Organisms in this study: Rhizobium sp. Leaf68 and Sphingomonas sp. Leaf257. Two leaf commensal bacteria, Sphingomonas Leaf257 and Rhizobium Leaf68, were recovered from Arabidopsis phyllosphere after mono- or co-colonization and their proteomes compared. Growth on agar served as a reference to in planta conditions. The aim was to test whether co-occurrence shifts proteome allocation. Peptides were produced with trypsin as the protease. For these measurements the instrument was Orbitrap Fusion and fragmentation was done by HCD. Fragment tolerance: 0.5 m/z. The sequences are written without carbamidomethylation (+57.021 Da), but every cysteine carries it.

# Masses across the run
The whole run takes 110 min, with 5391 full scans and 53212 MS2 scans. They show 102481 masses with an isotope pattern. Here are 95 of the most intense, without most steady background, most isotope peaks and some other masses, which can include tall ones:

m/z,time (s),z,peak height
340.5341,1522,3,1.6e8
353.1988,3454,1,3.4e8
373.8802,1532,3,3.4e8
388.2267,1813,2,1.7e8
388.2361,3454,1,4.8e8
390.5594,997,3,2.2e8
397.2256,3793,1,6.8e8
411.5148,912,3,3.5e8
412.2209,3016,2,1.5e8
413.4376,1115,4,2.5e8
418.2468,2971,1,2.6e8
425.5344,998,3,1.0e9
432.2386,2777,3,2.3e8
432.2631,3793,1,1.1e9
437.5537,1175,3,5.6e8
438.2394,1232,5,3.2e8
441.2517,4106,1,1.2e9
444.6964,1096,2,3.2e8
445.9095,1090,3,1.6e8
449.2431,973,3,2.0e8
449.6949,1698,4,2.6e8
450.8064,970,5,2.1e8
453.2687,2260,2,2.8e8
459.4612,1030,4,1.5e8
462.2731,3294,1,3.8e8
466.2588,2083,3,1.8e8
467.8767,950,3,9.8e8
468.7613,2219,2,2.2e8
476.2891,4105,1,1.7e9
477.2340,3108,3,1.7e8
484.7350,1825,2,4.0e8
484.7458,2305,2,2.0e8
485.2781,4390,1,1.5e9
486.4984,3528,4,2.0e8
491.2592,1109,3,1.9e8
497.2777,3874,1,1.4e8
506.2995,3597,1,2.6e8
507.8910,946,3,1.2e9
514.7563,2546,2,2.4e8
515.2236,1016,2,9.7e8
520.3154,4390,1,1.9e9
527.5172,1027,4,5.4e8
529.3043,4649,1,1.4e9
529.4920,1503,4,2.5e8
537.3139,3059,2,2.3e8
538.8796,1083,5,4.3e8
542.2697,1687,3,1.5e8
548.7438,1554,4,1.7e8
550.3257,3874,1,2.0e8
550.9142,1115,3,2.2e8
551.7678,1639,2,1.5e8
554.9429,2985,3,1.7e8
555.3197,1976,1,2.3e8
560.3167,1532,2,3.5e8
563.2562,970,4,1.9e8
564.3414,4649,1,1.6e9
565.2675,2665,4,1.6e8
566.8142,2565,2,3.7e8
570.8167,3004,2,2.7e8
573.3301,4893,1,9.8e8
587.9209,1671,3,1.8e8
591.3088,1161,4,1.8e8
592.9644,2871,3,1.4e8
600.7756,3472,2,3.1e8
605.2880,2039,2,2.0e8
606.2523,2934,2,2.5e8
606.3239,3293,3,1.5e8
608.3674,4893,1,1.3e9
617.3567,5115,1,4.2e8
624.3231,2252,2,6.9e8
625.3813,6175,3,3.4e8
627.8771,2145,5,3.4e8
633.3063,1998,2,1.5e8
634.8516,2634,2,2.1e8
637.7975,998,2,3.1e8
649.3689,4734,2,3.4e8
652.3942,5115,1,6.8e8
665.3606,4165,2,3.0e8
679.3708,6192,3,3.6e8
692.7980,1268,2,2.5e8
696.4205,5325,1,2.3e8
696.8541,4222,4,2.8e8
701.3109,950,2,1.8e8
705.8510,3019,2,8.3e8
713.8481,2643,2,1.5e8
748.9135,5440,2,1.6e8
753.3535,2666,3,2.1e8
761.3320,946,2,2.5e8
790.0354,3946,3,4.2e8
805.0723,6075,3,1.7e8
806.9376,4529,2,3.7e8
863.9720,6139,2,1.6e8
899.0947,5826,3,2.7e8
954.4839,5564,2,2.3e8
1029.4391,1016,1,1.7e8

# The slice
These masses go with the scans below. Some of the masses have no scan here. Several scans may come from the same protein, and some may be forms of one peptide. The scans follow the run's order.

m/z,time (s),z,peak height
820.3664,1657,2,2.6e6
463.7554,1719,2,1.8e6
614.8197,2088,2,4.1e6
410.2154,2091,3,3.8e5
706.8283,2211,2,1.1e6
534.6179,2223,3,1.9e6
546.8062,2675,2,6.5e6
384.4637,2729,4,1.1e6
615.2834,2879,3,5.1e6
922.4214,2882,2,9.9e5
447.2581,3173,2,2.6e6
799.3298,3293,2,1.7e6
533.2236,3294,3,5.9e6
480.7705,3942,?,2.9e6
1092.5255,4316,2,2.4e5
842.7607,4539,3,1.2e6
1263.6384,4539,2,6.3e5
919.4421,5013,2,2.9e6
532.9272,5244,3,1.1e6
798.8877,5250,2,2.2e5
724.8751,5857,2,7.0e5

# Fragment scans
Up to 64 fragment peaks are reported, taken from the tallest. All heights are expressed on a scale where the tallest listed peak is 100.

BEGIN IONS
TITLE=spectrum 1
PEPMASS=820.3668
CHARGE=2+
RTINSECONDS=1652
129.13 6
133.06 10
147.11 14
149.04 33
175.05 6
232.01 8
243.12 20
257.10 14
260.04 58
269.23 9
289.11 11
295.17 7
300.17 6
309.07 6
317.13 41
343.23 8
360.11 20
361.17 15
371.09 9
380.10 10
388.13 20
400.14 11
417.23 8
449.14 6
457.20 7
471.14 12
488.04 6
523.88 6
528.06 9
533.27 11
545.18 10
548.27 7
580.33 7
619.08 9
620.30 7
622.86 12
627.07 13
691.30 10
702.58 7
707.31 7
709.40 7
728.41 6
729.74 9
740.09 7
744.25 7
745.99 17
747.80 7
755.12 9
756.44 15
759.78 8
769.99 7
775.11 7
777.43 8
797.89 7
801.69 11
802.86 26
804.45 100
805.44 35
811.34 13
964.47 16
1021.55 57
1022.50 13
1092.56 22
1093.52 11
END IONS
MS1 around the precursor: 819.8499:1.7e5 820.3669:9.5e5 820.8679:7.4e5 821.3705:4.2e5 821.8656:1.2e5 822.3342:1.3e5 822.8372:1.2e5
Marked peaks: 804.45: y8+; 260.04: b2+; 1021.55: y10+; 317.13: b3+; 805.44: y8+ isotope; 1092.56: y11+; 360.11: a4+; 243.12: b2-NH3+ or y2-NH3+; 388.13: b4+; 745.99: y15-H2O++; 964.47: y9+; 147.11: y1+; 627.07: y12++; 1022.50: y10+ isotope; 811.34: parent-H2O++; 289.11: a3+; 1093.52: y11+ isotope; 533.27: y5+; 755.12: y15++; 619.08: b6+; 371.09: b4-NH3+; 232.01: a2+; 343.23: y3-H2O+; 548.27: b5+; 707.31: y7+; 300.17: b3-NH3+; 129.13: y1-H2O+
Ranking:
#1 MQGACAGCPSSTATLK, secure, 98%
Protein: NifU family protein (HKX05_09105, A0A7Y7UQU4, Sphingomonas sanguinis)

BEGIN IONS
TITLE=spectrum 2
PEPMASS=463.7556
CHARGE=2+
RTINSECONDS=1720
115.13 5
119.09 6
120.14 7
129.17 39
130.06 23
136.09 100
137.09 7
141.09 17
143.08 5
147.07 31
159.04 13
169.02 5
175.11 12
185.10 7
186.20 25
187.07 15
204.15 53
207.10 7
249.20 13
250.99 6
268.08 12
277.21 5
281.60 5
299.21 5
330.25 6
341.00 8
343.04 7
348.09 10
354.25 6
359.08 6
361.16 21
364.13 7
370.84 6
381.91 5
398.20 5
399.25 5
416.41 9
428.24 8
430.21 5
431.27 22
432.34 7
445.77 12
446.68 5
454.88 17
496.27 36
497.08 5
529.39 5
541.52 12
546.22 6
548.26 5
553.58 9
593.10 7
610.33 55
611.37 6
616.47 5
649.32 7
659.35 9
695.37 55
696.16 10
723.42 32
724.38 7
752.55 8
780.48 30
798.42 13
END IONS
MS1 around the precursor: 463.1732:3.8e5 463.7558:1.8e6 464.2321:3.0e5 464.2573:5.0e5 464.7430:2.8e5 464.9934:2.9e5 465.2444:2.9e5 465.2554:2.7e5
Marked peaks: 610.33: b6+; 204.15: y2+; 129.17: y1-H2O+; 496.27: b4+; 723.42: b7+; 147.07: y1+; 780.48: b8+; 186.20: y2-H2O+; 431.27: y5+; 454.88: parent-H2O++; 798.42: y8-NH3+; 268.08: b2+; 659.35: y7+; 364.13: b3-NH3+; 724.38: b7+ isotope; 432.34: y5+ isotope; 330.25: y7++; 546.22: y6+; 611.37: b6+ isotope; 497.08: b4+ isotope; 299.21: y3-H2O+
Ranking:
#1 [Gln->pyro-Glu]-QRLDGGIGK, secure, 99%
Protein: Polyhydroxyalkanoic acid system protein (NS319_13035, A0A147J1R5, Sphingomonas sanguinis)

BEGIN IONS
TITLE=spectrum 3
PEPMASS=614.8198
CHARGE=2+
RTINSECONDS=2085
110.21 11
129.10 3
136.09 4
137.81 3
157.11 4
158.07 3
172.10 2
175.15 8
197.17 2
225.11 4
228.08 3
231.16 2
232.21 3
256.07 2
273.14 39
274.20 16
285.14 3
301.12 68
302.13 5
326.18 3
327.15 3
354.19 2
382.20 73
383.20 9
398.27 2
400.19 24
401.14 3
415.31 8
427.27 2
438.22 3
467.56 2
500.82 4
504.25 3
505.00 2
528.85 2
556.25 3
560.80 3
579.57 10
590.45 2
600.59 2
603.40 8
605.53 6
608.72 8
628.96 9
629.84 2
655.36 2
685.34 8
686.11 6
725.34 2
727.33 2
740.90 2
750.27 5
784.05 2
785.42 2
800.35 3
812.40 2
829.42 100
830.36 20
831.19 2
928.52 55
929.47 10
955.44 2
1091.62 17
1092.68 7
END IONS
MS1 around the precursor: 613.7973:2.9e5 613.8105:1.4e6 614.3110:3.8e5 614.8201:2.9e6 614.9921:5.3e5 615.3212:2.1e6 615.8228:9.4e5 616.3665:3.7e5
Marked peaks: 829.42: y7+; 382.20: b3-H2O+; 301.12: b2+; 928.52: y8+; 273.14: a2+; 400.19: b3+; 830.36: y7+ isotope; 1091.62: y9+; 274.20: y2+; 929.47: y8+ isotope; 383.20: b3-H2O+ isotope; 175.15: y1+; 415.31: y7++; 603.40: y5+; 1092.68: y9+ isotope; 157.11: y1-H2O+; 136.09: immonium Y; 401.14: b3+ isotope; 504.25: y4+; 812.40: y7-NH3+; 725.34: b6+; 955.44: b8+
Ranking:
#1 HYVPEVTEVR, secure, 99%
Protein: NifU family protein (HKX05_09105, A0A7Y7UQU4, Sphingomonas sanguinis)

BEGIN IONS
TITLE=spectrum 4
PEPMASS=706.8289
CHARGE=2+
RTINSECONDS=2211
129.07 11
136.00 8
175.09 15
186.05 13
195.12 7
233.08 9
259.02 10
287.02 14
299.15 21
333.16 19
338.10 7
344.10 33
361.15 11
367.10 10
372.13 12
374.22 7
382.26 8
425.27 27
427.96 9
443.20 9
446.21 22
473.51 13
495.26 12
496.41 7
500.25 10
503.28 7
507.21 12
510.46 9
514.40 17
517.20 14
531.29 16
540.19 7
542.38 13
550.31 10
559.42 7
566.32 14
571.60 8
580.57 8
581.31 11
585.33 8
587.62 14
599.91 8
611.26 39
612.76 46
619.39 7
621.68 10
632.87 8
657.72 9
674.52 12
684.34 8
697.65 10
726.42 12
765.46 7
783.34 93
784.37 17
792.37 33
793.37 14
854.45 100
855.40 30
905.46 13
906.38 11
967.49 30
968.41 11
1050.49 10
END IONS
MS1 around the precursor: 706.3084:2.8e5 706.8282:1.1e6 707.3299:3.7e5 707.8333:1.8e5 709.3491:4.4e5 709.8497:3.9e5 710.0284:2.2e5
Marked peaks: 854.45: y8+; 783.34: y7+; 612.76: y11-H2O++; 611.26: y5+; 967.49: y9+; 425.27: y3+; 446.21: b4+; 299.15: b3+; 531.29: a5+; 175.09: y1+; 726.42: y6+; 968.41: y9+ isotope; 136.00: immonium Y; 338.10: y2+; 559.42: b5+; 540.19: y4+; 765.46: y7-H2O+
Ranking:
#1 LGQM[Oxidation]LAGDADSYR, secure, 99%
Protein: Ubiquinone/menaquinone biosynthesis C-methyltransferase UbiE (ubiE, A0A147I1C4, Sphingomonas sanguinis)

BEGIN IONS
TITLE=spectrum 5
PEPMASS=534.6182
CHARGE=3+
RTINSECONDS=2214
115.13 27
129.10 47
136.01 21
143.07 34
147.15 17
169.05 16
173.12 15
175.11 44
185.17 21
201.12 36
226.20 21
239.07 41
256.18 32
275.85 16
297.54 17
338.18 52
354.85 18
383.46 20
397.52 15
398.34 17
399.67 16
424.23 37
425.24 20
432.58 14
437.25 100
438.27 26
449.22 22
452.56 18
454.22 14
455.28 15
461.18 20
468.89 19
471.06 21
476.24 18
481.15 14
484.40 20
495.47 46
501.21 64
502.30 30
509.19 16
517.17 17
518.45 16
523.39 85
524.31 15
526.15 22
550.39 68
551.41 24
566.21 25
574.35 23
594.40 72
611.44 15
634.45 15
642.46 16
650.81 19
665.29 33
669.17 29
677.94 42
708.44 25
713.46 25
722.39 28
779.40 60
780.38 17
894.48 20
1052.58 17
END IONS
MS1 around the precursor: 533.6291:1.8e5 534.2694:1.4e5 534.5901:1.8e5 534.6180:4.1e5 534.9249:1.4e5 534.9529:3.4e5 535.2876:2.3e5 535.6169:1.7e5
Marked peaks: 437.25: y3+; 523.39: b5+; 594.40: b6+; 550.39: y4+; 779.40: y7+; 338.18: y2+; 175.11: y1+; 424.23: b4+; 665.29: y5+; 256.18: b2+; 722.39: y6+; 438.27: y3+ isotope; 708.44: b7+; 551.41: y4+ isotope; 574.35: b12-H2O++; 136.01: immonium Y; 894.48: y8+; 354.85: b7++; 780.38: y7+ isotope; 1052.58: b11+; 275.85: y4++; 524.31: b5+ isotope
Ranking:
#1 VRPAVANDGGDIVYR, secure, 99%
Protein: NifU family protein (HKX05_09105, A0A7Y7UQU4, Sphingomonas sanguinis)

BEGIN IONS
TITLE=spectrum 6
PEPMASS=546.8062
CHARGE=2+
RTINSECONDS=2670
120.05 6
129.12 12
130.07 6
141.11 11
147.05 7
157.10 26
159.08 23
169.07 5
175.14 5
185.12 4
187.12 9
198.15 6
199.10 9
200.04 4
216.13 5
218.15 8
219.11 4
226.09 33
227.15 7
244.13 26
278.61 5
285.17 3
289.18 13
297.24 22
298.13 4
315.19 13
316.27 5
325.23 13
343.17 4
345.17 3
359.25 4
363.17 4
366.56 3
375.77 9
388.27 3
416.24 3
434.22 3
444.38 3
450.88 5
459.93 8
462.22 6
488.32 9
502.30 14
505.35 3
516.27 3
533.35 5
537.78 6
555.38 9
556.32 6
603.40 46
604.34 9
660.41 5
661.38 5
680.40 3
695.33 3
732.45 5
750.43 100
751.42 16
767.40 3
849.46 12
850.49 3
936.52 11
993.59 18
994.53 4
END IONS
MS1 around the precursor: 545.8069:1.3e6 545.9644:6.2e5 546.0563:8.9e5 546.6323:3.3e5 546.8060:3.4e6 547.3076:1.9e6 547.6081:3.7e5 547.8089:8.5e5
Marked peaks: 750.43: y7+; 603.40: y6+; 226.09: b3-H2O+; 244.13: b3+; 157.10: b2+; 993.59: y10+; 751.42: y7+ isotope; 502.30: y5+; 315.19: a4+; 289.18: y3+; 325.23: b4-H2O+; 849.46: y8+; 129.12: a2+ or y1-H2O+; 936.52: y9+; 375.77: y7++; 488.32: y10-H2O++; 604.34: y6+ isotope; 459.93: y9-H2O++; 218.15: y2+; 147.05: y1+; 537.78: parent-H2O++; 120.05: immonium F; 732.45: y7-H2O+; 216.13: a3+; 994.53: y10+ isotope; 343.17: b4+; 388.27: y4+; 850.49: y8+ isotope
Ranking:
#1 VGSVFTNVAAK, secure, 99%
Protein: Ubiquinone/menaquinone biosynthesis C-methyltransferase UbiE (ubiE, A0A147I1C4, Sphingomonas sanguinis)

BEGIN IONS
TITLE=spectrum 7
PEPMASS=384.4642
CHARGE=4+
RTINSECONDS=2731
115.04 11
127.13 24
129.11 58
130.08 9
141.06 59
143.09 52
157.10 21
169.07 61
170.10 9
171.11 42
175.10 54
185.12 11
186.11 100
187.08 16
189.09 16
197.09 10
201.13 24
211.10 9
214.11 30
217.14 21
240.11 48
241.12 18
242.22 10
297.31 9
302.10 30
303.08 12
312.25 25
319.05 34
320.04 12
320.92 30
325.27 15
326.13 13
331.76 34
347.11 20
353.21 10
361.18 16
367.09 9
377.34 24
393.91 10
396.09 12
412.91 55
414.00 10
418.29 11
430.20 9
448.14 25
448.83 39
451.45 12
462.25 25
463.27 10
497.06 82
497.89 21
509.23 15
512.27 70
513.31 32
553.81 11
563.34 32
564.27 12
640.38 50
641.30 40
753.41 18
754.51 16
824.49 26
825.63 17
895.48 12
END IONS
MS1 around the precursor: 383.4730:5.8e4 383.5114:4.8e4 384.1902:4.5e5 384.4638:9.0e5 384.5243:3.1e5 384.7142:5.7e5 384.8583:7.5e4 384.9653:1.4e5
Marked peaks: 186.11: a2+; 497.06: y9++; 512.27: y4+; 412.91: y7++; 175.10: y1+; 640.38: y5+ or b6+; 331.76: y9+++; 513.31: y4+ isotope; 320.92: y5++ or b6++; 214.11: b2+; 824.49: y7+; 312.25: y2+; 448.14: y8++ or b9++; 377.34: y6++; 753.41: y6+; 825.63: y7+ isotope; 895.48: y8+ or b9+; 553.81: y10++; 197.09: b2-NH3+; 430.20: b4+
Ranking:
#1 NVTDIPAALKEAHR, secure, 99%
Protein: a variant or close relative of Ubiquinone/menaquinone biosynthesis C-methyltransferase UbiE (ubiE, A0A147I1C4, Sphingomonas sanguinis)

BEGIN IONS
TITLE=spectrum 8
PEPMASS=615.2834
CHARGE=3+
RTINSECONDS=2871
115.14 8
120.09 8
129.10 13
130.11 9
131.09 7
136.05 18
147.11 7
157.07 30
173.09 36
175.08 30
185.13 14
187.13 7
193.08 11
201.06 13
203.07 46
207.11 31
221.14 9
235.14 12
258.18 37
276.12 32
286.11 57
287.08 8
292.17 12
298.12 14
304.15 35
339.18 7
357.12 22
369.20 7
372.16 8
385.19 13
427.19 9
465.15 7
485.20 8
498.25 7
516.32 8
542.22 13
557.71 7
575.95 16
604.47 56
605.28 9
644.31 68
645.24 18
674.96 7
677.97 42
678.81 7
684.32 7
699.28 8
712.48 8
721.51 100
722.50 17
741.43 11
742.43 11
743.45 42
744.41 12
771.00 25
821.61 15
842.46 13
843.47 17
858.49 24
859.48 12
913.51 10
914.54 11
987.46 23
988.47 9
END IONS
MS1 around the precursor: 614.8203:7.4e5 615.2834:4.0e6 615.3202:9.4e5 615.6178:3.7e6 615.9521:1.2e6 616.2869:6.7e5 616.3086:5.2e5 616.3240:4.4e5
Marked peaks: 721.51: y12++; 644.31: y5+; 286.11: b3-H2O+; 604.47: y10++; 203.07: b2+; 677.97: y11++; 743.45: y6+; 258.18: y2-H2O+; 304.15: b3+; 276.12: y2+; 175.08: a2+; 771.00: y13++; 858.49: y7+; 987.46: y8+; 645.24: y5+ isotope; 136.05: immonium Y; 575.95: y9++; 821.61: y14++; 185.13: b2-H2O+; 129.10: y1-H2O+; 385.19: b4-H2O+; 859.48: y7+ isotope; 744.41: y6+ isotope; 988.47: y8+ isotope; 120.09: immonium F; 712.48: y12-H2O++; 372.16: y6++; 147.11: y1+
Ranking:
#1 SDTVSFGYEDVPRDEK, secure, 99%
Protein: Ubiquinone/menaquinone biosynthesis C-methyltransferase UbiE (ubiE, A0A147I1C4, Sphingomonas sanguinis)

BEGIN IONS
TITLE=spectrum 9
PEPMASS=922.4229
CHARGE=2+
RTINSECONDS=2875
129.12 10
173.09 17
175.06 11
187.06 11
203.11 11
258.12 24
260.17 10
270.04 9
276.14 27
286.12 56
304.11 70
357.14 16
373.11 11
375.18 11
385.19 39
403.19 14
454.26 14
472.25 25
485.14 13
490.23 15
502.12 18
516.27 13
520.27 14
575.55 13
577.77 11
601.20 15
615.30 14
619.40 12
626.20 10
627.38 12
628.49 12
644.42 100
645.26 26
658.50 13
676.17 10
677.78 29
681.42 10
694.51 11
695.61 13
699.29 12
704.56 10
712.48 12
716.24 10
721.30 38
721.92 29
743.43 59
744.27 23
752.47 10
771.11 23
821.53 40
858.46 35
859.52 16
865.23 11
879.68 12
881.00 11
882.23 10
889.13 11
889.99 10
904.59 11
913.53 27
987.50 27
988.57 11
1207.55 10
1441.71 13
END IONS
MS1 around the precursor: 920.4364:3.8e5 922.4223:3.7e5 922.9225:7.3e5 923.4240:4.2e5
Same neutral mass as scan 8, at another charge and at about the same time. Shared peaks include scan 8's y5+, y6+, y7+, y8+, y11++, y12++, y13++ and y14++.
Marked peaks: 644.42: y5+; 304.11: b3+; 743.43: y6+; 286.12: b3-H2O+; 821.53: y14++; 385.19: b4-H2O+; 721.30: y12++; 858.46: y7+; 677.78: y11++; 913.53: parent-H2O++; 987.50: y8+; 276.14: y2+ or a3+; 645.26: y5+ isotope; 472.25: b5-H2O+; 258.12: y2-H2O+; 744.27: y6+ isotope; 771.11: y13++; 859.52: y7+ isotope; 490.23: b5+; 403.19: b4+; 1441.71: y12+; 627.38: y5-NH3+; 988.57: y8+ isotope; 203.11: b2+; 175.06: a2+; 375.18: a4+; 129.12: y1-H2O+; 1207.55: y10+
Ranking:
#1 SDTVSFGYEDVPRDEK, secure, 99%
Protein: Ubiquinone/menaquinone biosynthesis C-methyltransferase UbiE (ubiE, A0A147I1C4, Sphingomonas sanguinis)

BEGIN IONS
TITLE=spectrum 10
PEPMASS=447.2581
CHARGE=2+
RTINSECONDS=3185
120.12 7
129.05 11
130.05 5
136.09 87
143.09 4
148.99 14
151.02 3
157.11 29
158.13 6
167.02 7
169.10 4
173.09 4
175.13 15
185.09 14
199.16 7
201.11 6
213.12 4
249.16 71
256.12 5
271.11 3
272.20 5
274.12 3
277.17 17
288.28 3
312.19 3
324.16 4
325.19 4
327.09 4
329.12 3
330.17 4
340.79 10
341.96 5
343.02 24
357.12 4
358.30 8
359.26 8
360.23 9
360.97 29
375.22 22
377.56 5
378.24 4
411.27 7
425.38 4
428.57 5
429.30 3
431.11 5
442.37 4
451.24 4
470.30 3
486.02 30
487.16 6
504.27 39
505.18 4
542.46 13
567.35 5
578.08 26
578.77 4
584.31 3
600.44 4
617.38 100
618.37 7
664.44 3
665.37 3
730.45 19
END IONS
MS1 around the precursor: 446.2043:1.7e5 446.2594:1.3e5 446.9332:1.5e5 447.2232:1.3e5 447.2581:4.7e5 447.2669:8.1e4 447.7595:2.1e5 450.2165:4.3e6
Marked peaks: 617.38: y5+; 249.16: a2+; 504.27: y4+; 157.11: y1-H2O+; 375.22: y3+; 730.45: y6+; 277.17: b2+; 175.13: y1+; 618.37: y5+ isotope; 505.18: y4+ isotope; 288.28: y2+
Ranking:
#1 YLIESIR, secure, 98%
Protein: Ubiquinone/menaquinone biosynthesis C-methyltransferase UbiE (ubiE, A0A147I1C4, Sphingomonas sanguinis)

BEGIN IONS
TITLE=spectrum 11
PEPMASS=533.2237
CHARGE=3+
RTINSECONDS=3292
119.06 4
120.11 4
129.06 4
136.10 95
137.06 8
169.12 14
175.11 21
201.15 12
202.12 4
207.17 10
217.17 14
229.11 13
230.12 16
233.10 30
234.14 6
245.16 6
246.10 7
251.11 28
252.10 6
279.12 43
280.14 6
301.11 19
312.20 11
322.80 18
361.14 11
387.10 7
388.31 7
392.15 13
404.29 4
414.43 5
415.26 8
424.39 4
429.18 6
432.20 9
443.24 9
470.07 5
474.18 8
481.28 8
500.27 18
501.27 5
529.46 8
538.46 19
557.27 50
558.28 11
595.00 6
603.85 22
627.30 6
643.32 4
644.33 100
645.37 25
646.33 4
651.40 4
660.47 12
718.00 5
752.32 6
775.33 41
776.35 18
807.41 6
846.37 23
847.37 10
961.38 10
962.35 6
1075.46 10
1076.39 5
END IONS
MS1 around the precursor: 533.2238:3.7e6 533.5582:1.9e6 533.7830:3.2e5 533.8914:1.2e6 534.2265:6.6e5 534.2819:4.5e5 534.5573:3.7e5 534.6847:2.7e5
Marked peaks: 644.33: y6+; 136.10: immonium Y; 557.27: y5+; 279.12: b2+; 775.33: y7+; 251.11: a2+; 645.37: y6+ isotope; 846.37: y8+; 603.85: y11++; 175.11: y1+; 538.46: y10++; 776.35: y7+ isotope; 322.80: y6++; 500.27: y4+; 392.15: b3+; 660.47: y12++; 558.28: y5+ isotope; 312.20: y2+; 1075.46: y10+; 961.38: y9+; 847.37: y8+ isotope; 443.24: y3+; 481.28: y9++; 962.35: y9+ isotope; 627.30: y6-NH3+; 752.32: b6+; 1076.39: y10+ isotope; 501.27: y4+ isotope; 718.00: y13++; 651.40: y12-H2O++
Ranking:
#1 YDLMNDAMSGGMHR, secure, 99%
Protein: Ubiquinone/menaquinone biosynthesis C-methyltransferase UbiE (ubiE, A0A147I1C4, Sphingomonas sanguinis)

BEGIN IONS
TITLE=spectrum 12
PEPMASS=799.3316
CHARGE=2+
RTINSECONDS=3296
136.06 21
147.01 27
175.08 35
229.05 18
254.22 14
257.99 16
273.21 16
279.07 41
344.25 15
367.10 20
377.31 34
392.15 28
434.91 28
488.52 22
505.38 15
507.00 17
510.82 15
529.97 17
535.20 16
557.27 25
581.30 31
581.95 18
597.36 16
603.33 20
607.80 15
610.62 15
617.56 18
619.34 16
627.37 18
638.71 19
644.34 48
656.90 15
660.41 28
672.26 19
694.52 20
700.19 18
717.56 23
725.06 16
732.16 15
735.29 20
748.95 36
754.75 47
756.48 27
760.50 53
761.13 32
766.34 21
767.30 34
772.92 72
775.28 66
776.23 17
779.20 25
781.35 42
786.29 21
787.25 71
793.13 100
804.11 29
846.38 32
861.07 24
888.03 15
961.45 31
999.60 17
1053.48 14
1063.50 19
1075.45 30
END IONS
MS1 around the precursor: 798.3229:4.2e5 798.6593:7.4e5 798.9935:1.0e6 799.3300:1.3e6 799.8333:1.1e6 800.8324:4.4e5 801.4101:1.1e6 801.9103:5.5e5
The same neutral mass as scan 11, at another charge and at about the same time. Recurring here: scan 11's y1+, y5+, y6+, y7+, y8+, y9+, y10+ and y12++.
Marked peaks: 775.28: y7+; 644.34: y6+; 279.07: b2+; 175.08: y1+; 846.38: y8+; 961.45: y9+; 1075.45: y10+; 392.15: b3+; 660.41: y12++; 557.27: y5+; 735.29: b6-NH3+; 776.23: y7+ isotope; 619.34: b5-H2O+
Ranking:
#1 YDLMNDAMSGGMHR, secure, 99%
Protein: Ubiquinone/menaquinone biosynthesis C-methyltransferase UbiE (ubiE, A0A147I1C4, Sphingomonas sanguinis)

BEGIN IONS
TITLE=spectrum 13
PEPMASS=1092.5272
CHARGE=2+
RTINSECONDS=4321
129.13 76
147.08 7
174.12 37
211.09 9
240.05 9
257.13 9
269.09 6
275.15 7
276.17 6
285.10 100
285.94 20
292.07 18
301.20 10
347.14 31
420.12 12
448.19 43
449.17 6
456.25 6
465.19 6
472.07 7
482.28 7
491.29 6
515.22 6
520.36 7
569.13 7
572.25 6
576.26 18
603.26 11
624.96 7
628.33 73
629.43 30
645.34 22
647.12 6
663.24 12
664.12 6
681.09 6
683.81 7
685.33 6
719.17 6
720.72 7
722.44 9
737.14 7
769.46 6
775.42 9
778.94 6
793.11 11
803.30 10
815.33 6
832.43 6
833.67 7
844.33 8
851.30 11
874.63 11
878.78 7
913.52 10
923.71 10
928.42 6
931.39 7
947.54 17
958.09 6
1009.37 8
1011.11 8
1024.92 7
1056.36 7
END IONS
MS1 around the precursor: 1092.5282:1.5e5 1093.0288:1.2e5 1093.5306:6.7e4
Marked peaks: none made
Ranking: unknown

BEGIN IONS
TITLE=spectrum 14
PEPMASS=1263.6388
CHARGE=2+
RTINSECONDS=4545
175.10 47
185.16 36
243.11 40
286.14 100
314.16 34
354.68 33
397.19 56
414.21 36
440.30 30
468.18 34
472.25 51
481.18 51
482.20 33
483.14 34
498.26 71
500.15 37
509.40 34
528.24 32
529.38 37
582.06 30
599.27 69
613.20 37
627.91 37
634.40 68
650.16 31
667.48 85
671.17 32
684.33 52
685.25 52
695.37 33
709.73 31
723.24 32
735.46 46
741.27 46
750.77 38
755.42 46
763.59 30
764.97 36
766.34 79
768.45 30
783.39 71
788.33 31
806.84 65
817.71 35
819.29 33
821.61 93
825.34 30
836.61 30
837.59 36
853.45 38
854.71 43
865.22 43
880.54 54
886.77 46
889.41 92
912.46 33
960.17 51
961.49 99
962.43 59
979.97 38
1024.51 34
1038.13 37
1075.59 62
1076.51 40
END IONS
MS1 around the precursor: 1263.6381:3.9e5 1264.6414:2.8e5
Marked peaks: 961.49: y9+; 498.26: b5+; 783.39: b7+; 634.40: y6+; 1075.59: y10+; 962.43: y9+ isotope; 684.33: b6+; 175.10: y1+; 735.46: y7+; 1076.51: y10+ isotope; 185.16: b2+
Ranking:
#1 AIANQWVIEQPSINPETGEATTR isolated at M+1, probable, 90%
Protein: Cytochrome c1 (HKX05_04870, A0A147INB5, Sphingomonas sanguinis)

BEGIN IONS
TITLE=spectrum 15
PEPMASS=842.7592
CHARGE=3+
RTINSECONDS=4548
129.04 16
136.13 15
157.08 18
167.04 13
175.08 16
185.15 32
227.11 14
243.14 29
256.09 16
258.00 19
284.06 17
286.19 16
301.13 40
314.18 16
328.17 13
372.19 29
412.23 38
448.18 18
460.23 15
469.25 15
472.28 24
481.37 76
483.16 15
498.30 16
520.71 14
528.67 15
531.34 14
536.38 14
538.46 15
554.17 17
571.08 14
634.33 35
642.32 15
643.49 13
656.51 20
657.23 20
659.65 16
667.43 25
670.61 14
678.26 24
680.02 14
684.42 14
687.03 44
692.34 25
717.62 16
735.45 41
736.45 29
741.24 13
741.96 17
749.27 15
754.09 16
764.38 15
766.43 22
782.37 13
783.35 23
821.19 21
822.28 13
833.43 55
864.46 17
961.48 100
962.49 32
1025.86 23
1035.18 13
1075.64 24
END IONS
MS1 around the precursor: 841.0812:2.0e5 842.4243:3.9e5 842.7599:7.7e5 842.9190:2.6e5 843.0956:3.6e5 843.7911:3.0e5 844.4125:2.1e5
Marked peaks: 961.48: y9+; 481.37: y9++ or b5-NH3+; 687.03: y13++; 735.45: y7+; 634.33: y6+; 185.15: b2+; 962.49: y9+ isotope; 667.43: b6-NH3+; 1075.64: y10+; 783.35: b7+; 766.43: b7-NH3+; 448.18: y4+; 157.08: a2+ or y1-H2O+; 864.46: y8+; 256.09: b3+; 498.30: b5+; 175.08: y1+; 538.46: y10++; 684.42: b6+; 167.04: b2-H2O+
Ranking:
#1 AIANQWVIEQPSINPETGEATTR isolated at M+1, secure, 98%
Protein: Cytochrome c1 (HKX05_04870, A0A147INB5, Sphingomonas sanguinis)

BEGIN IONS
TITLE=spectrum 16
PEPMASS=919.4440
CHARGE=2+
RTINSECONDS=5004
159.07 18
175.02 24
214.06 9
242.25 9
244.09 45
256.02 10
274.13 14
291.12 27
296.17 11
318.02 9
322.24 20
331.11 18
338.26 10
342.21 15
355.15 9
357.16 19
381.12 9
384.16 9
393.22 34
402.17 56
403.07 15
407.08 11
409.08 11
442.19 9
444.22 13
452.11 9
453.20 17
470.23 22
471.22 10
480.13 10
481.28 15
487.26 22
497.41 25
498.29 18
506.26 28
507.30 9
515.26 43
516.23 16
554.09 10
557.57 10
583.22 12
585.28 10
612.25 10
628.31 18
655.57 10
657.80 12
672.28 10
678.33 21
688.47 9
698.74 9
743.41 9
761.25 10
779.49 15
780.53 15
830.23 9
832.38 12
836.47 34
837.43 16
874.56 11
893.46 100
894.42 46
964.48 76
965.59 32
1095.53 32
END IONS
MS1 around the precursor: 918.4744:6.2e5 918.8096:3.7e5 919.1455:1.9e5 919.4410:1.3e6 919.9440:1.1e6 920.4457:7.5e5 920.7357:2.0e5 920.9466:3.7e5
Marked peaks: 893.46: y9+; 964.48: y10+; 402.17: b4+; 894.42: y9+ isotope; 515.26: b5+; 393.22: y3+; 836.47: y8+; 965.59: y10+ isotope; 1095.53: y11+; 506.26: y4+; 175.02: y1+; 487.26: a5+; 678.33: y6+; 322.24: y2+; 628.31: b6+; 159.07: b2+; 516.23: b5+ isotope; 837.43: y8+ isotope; 779.49: y7+; 403.07: b4+ isotope; 274.13: b3+; 256.02: b3-H2O+; 507.30: y4+ isotope; 743.41: b7+; 384.16: b4-H2O+
Ranking:
#1 ASDQILDMAGGTGDIAFR, secure, 99%
Protein: Ubiquinone/menaquinone biosynthesis C-methyltransferase UbiE (ubiE, A0A147I1C4, Sphingomonas sanguinis)

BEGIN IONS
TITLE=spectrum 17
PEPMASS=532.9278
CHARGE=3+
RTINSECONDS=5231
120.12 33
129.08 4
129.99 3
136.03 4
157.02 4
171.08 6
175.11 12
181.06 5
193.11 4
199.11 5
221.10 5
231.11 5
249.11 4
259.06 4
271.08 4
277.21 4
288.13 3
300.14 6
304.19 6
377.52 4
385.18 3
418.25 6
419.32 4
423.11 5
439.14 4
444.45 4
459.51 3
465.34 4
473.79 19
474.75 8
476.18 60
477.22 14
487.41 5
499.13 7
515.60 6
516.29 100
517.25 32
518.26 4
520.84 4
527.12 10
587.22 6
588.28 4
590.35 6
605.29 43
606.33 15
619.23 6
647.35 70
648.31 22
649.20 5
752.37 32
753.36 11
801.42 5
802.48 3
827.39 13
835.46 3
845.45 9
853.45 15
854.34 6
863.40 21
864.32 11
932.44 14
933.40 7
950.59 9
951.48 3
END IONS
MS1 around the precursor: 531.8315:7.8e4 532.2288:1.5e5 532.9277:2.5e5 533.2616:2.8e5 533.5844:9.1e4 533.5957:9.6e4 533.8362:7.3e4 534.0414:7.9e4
Marked peaks: 516.29: b4+; 647.35: b5+ or y11++; 476.18: y4+ or y8++; 605.29: y5+; 120.12: immonium F; 752.37: y6+; 517.25: b4+ isotope; 606.33: y5+ isotope; 853.45: y7+; 932.44: y8-H2O+; 827.39: b7-H2O+; 175.11: y1+; 753.36: y6+ isotope; 527.12: parent-H2O+++; 845.45: b7+; 950.59: y8+; 933.40: y8-H2O+ isotope; 854.34: y7+ isotope; 304.19: b2+; 129.08: a1+; 288.13: y2+; 835.46: y7-H2O+; 951.48: y8+ isotope
Ranking:
#1 RFPDMPTFEGMIR, secure, 99%
Protein: Ubiquinone/menaquinone biosynthesis C-methyltransferase UbiE (ubiE, A0A147I1C4, Sphingomonas sanguinis)

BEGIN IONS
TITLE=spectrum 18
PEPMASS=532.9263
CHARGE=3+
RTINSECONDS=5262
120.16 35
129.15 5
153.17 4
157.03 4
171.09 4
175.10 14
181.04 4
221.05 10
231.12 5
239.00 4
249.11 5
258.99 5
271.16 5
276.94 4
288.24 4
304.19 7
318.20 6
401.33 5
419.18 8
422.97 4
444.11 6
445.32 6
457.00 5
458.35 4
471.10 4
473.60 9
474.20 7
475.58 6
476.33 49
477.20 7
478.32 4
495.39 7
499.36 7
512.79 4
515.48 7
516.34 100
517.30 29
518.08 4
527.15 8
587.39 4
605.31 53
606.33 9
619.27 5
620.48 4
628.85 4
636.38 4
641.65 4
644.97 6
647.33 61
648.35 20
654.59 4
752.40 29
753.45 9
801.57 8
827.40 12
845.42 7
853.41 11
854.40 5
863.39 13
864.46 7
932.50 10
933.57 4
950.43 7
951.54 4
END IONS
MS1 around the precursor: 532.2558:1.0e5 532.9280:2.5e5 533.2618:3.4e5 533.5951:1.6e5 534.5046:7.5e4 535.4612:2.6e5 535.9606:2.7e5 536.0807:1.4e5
Same precursor as scan 17. The peaks in common include that scan's b4+, b7+, y1+, y2+, y5+, y6+, y7+ and y8+.
Marked peaks: 516.34: b4+; 647.33: b5+ or y11++; 605.31: y5+; 476.33: y4+; 120.16: immonium F; 752.40: y6+; 517.30: b4+ isotope; 175.10: y1+; 827.40: b7-H2O+; 853.41: y7+; 932.50: y8-H2O+; 606.33: y5+ isotope; 753.45: y6+ isotope; 527.15: parent-H2O+++; 419.18: y3+; 477.20: y4+ isotope; 845.42: b7+; 304.19: b2+; 950.43: y8+; 271.16: y2-NH3+; 129.15: a1+; 854.40: y7+ isotope; 951.54: y8+ isotope; 933.57: y8-H2O+ isotope; 288.24: y2+; 587.39: y5-H2O+
Ranking:
#1 RFPDMPTFEGMIR, secure, 99%
Protein: Ubiquinone/menaquinone biosynthesis C-methyltransferase UbiE (ubiE, A0A147I1C4, Sphingomonas sanguinis)

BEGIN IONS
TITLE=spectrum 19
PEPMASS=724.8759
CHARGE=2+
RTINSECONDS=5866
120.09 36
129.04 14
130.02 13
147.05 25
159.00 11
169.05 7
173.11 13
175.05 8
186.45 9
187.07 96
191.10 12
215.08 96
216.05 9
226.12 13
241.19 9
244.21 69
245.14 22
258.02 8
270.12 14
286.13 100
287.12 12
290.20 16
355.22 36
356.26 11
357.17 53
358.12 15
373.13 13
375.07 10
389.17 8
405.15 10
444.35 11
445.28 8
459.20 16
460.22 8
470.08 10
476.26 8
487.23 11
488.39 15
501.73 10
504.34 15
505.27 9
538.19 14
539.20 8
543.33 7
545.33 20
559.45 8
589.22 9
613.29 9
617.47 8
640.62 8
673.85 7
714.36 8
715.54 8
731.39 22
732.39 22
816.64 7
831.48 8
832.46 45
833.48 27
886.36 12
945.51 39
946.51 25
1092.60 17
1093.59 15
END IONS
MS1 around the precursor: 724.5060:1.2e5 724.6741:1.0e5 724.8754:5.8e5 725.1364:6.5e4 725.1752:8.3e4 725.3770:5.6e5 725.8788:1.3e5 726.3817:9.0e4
Marked peaks: 286.13: b3+; 187.07: a2+; 215.08: b2+; 244.21: y2+; 357.17: b4+; 832.46: y7+; 945.51: y8+; 120.09: immonium F; 355.22: y3-H2O+; 833.48: y7+ isotope; 147.05: y1+; 946.51: y8+ isotope; 731.39: y6+; 545.33: y5+; 1092.60: y9+; 504.34: b5+; 358.12: b4+ isotope; 1093.59: y9+ isotope; 129.04: y1-H2O+; 373.13: y3+; 226.12: y2-H2O+; 356.26: y3-H2O+ isotope; 159.00: immonium W; 444.35: y4+; 714.36: y6-NH3+; 476.26: a5+; 617.47: b6+
Ranking:
#1 DVAAFLTWTAEPK, secure, 99%
Protein: Cytochrome c1 (HKX05_04870, A0A147INB5, Sphingomonas sanguinis)

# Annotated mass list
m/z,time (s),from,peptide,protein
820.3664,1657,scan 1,MQGACAGCPSSTATLK,NifU family protein (A0A7Y7UQU4)
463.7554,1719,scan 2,[Gln->pyro-Glu]-QRLDGGIGK,Polyhydroxyalkanoic acid system protein (A0A147J1R5)
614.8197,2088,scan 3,HYVPEVTEVR,NifU family protein (A0A7Y7UQU4)
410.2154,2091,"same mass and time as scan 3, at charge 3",HYVPEVTEVR,NifU family protein (A0A7Y7UQU4)
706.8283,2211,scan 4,LGQM[Oxidation]LAGDADSYR,ubiE
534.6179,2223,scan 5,VRPAVANDGGDIVYR,NifU family protein (A0A7Y7UQU4)
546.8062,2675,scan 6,VGSVFTNVAAK,ubiE
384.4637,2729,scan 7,NVTDIPAALKEAHR,a variant or close relative of ubiE
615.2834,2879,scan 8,SDTVSFGYEDVPRDEK,ubiE
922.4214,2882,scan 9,SDTVSFGYEDVPRDEK,ubiE
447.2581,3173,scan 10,YLIESIR,ubiE
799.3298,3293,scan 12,YDLMNDAMSGGMHR,ubiE
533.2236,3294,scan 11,YDLMNDAMSGGMHR,ubiE
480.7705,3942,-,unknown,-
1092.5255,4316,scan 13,unknown,-
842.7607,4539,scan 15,AIANQWVIEQPSINPETGEATTR isolated at M+1,Cytochrome c1 (A0A147INB5)
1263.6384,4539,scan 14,AIANQWVIEQPSINPETGEATTR isolated at M+1,Cytochrome c1 (A0A147INB5)
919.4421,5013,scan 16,ASDQILDMAGGTGDIAFR,ubiE
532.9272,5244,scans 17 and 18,RFPDMPTFEGMIR,ubiE
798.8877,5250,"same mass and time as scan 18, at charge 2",RFPDMPTFEGMIR,ubiE
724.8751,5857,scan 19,DVAAFLTWTAEPK,Cytochrome c1 (A0A147INB5)

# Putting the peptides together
- Scans 1, 3 and 5: 3 peptides of NifU family protein (HKX05_09105, A0A7Y7UQU4, Sphingomonas sanguinis). These scans cover residues 129-143, 154-169 and 178-187 of its 189 residues.
- Scans 4, 6, 7, 8, 9, 10, 11, 12, 16, 17 and 18: 8 peptides of Ubiquinone/menaquinone biosynthesis C-methyltransferase UbiE (ubiE, A0A147I1C4, Sphingomonas sanguinis) or of its close relatives.
- Scans 14, 15 and 19: 2 peptides of Cytochrome c1 (HKX05_04870, A0A147INB5, Sphingomonas sanguinis). These scans cover residues 101-123 and 235-247 of its 282 residues.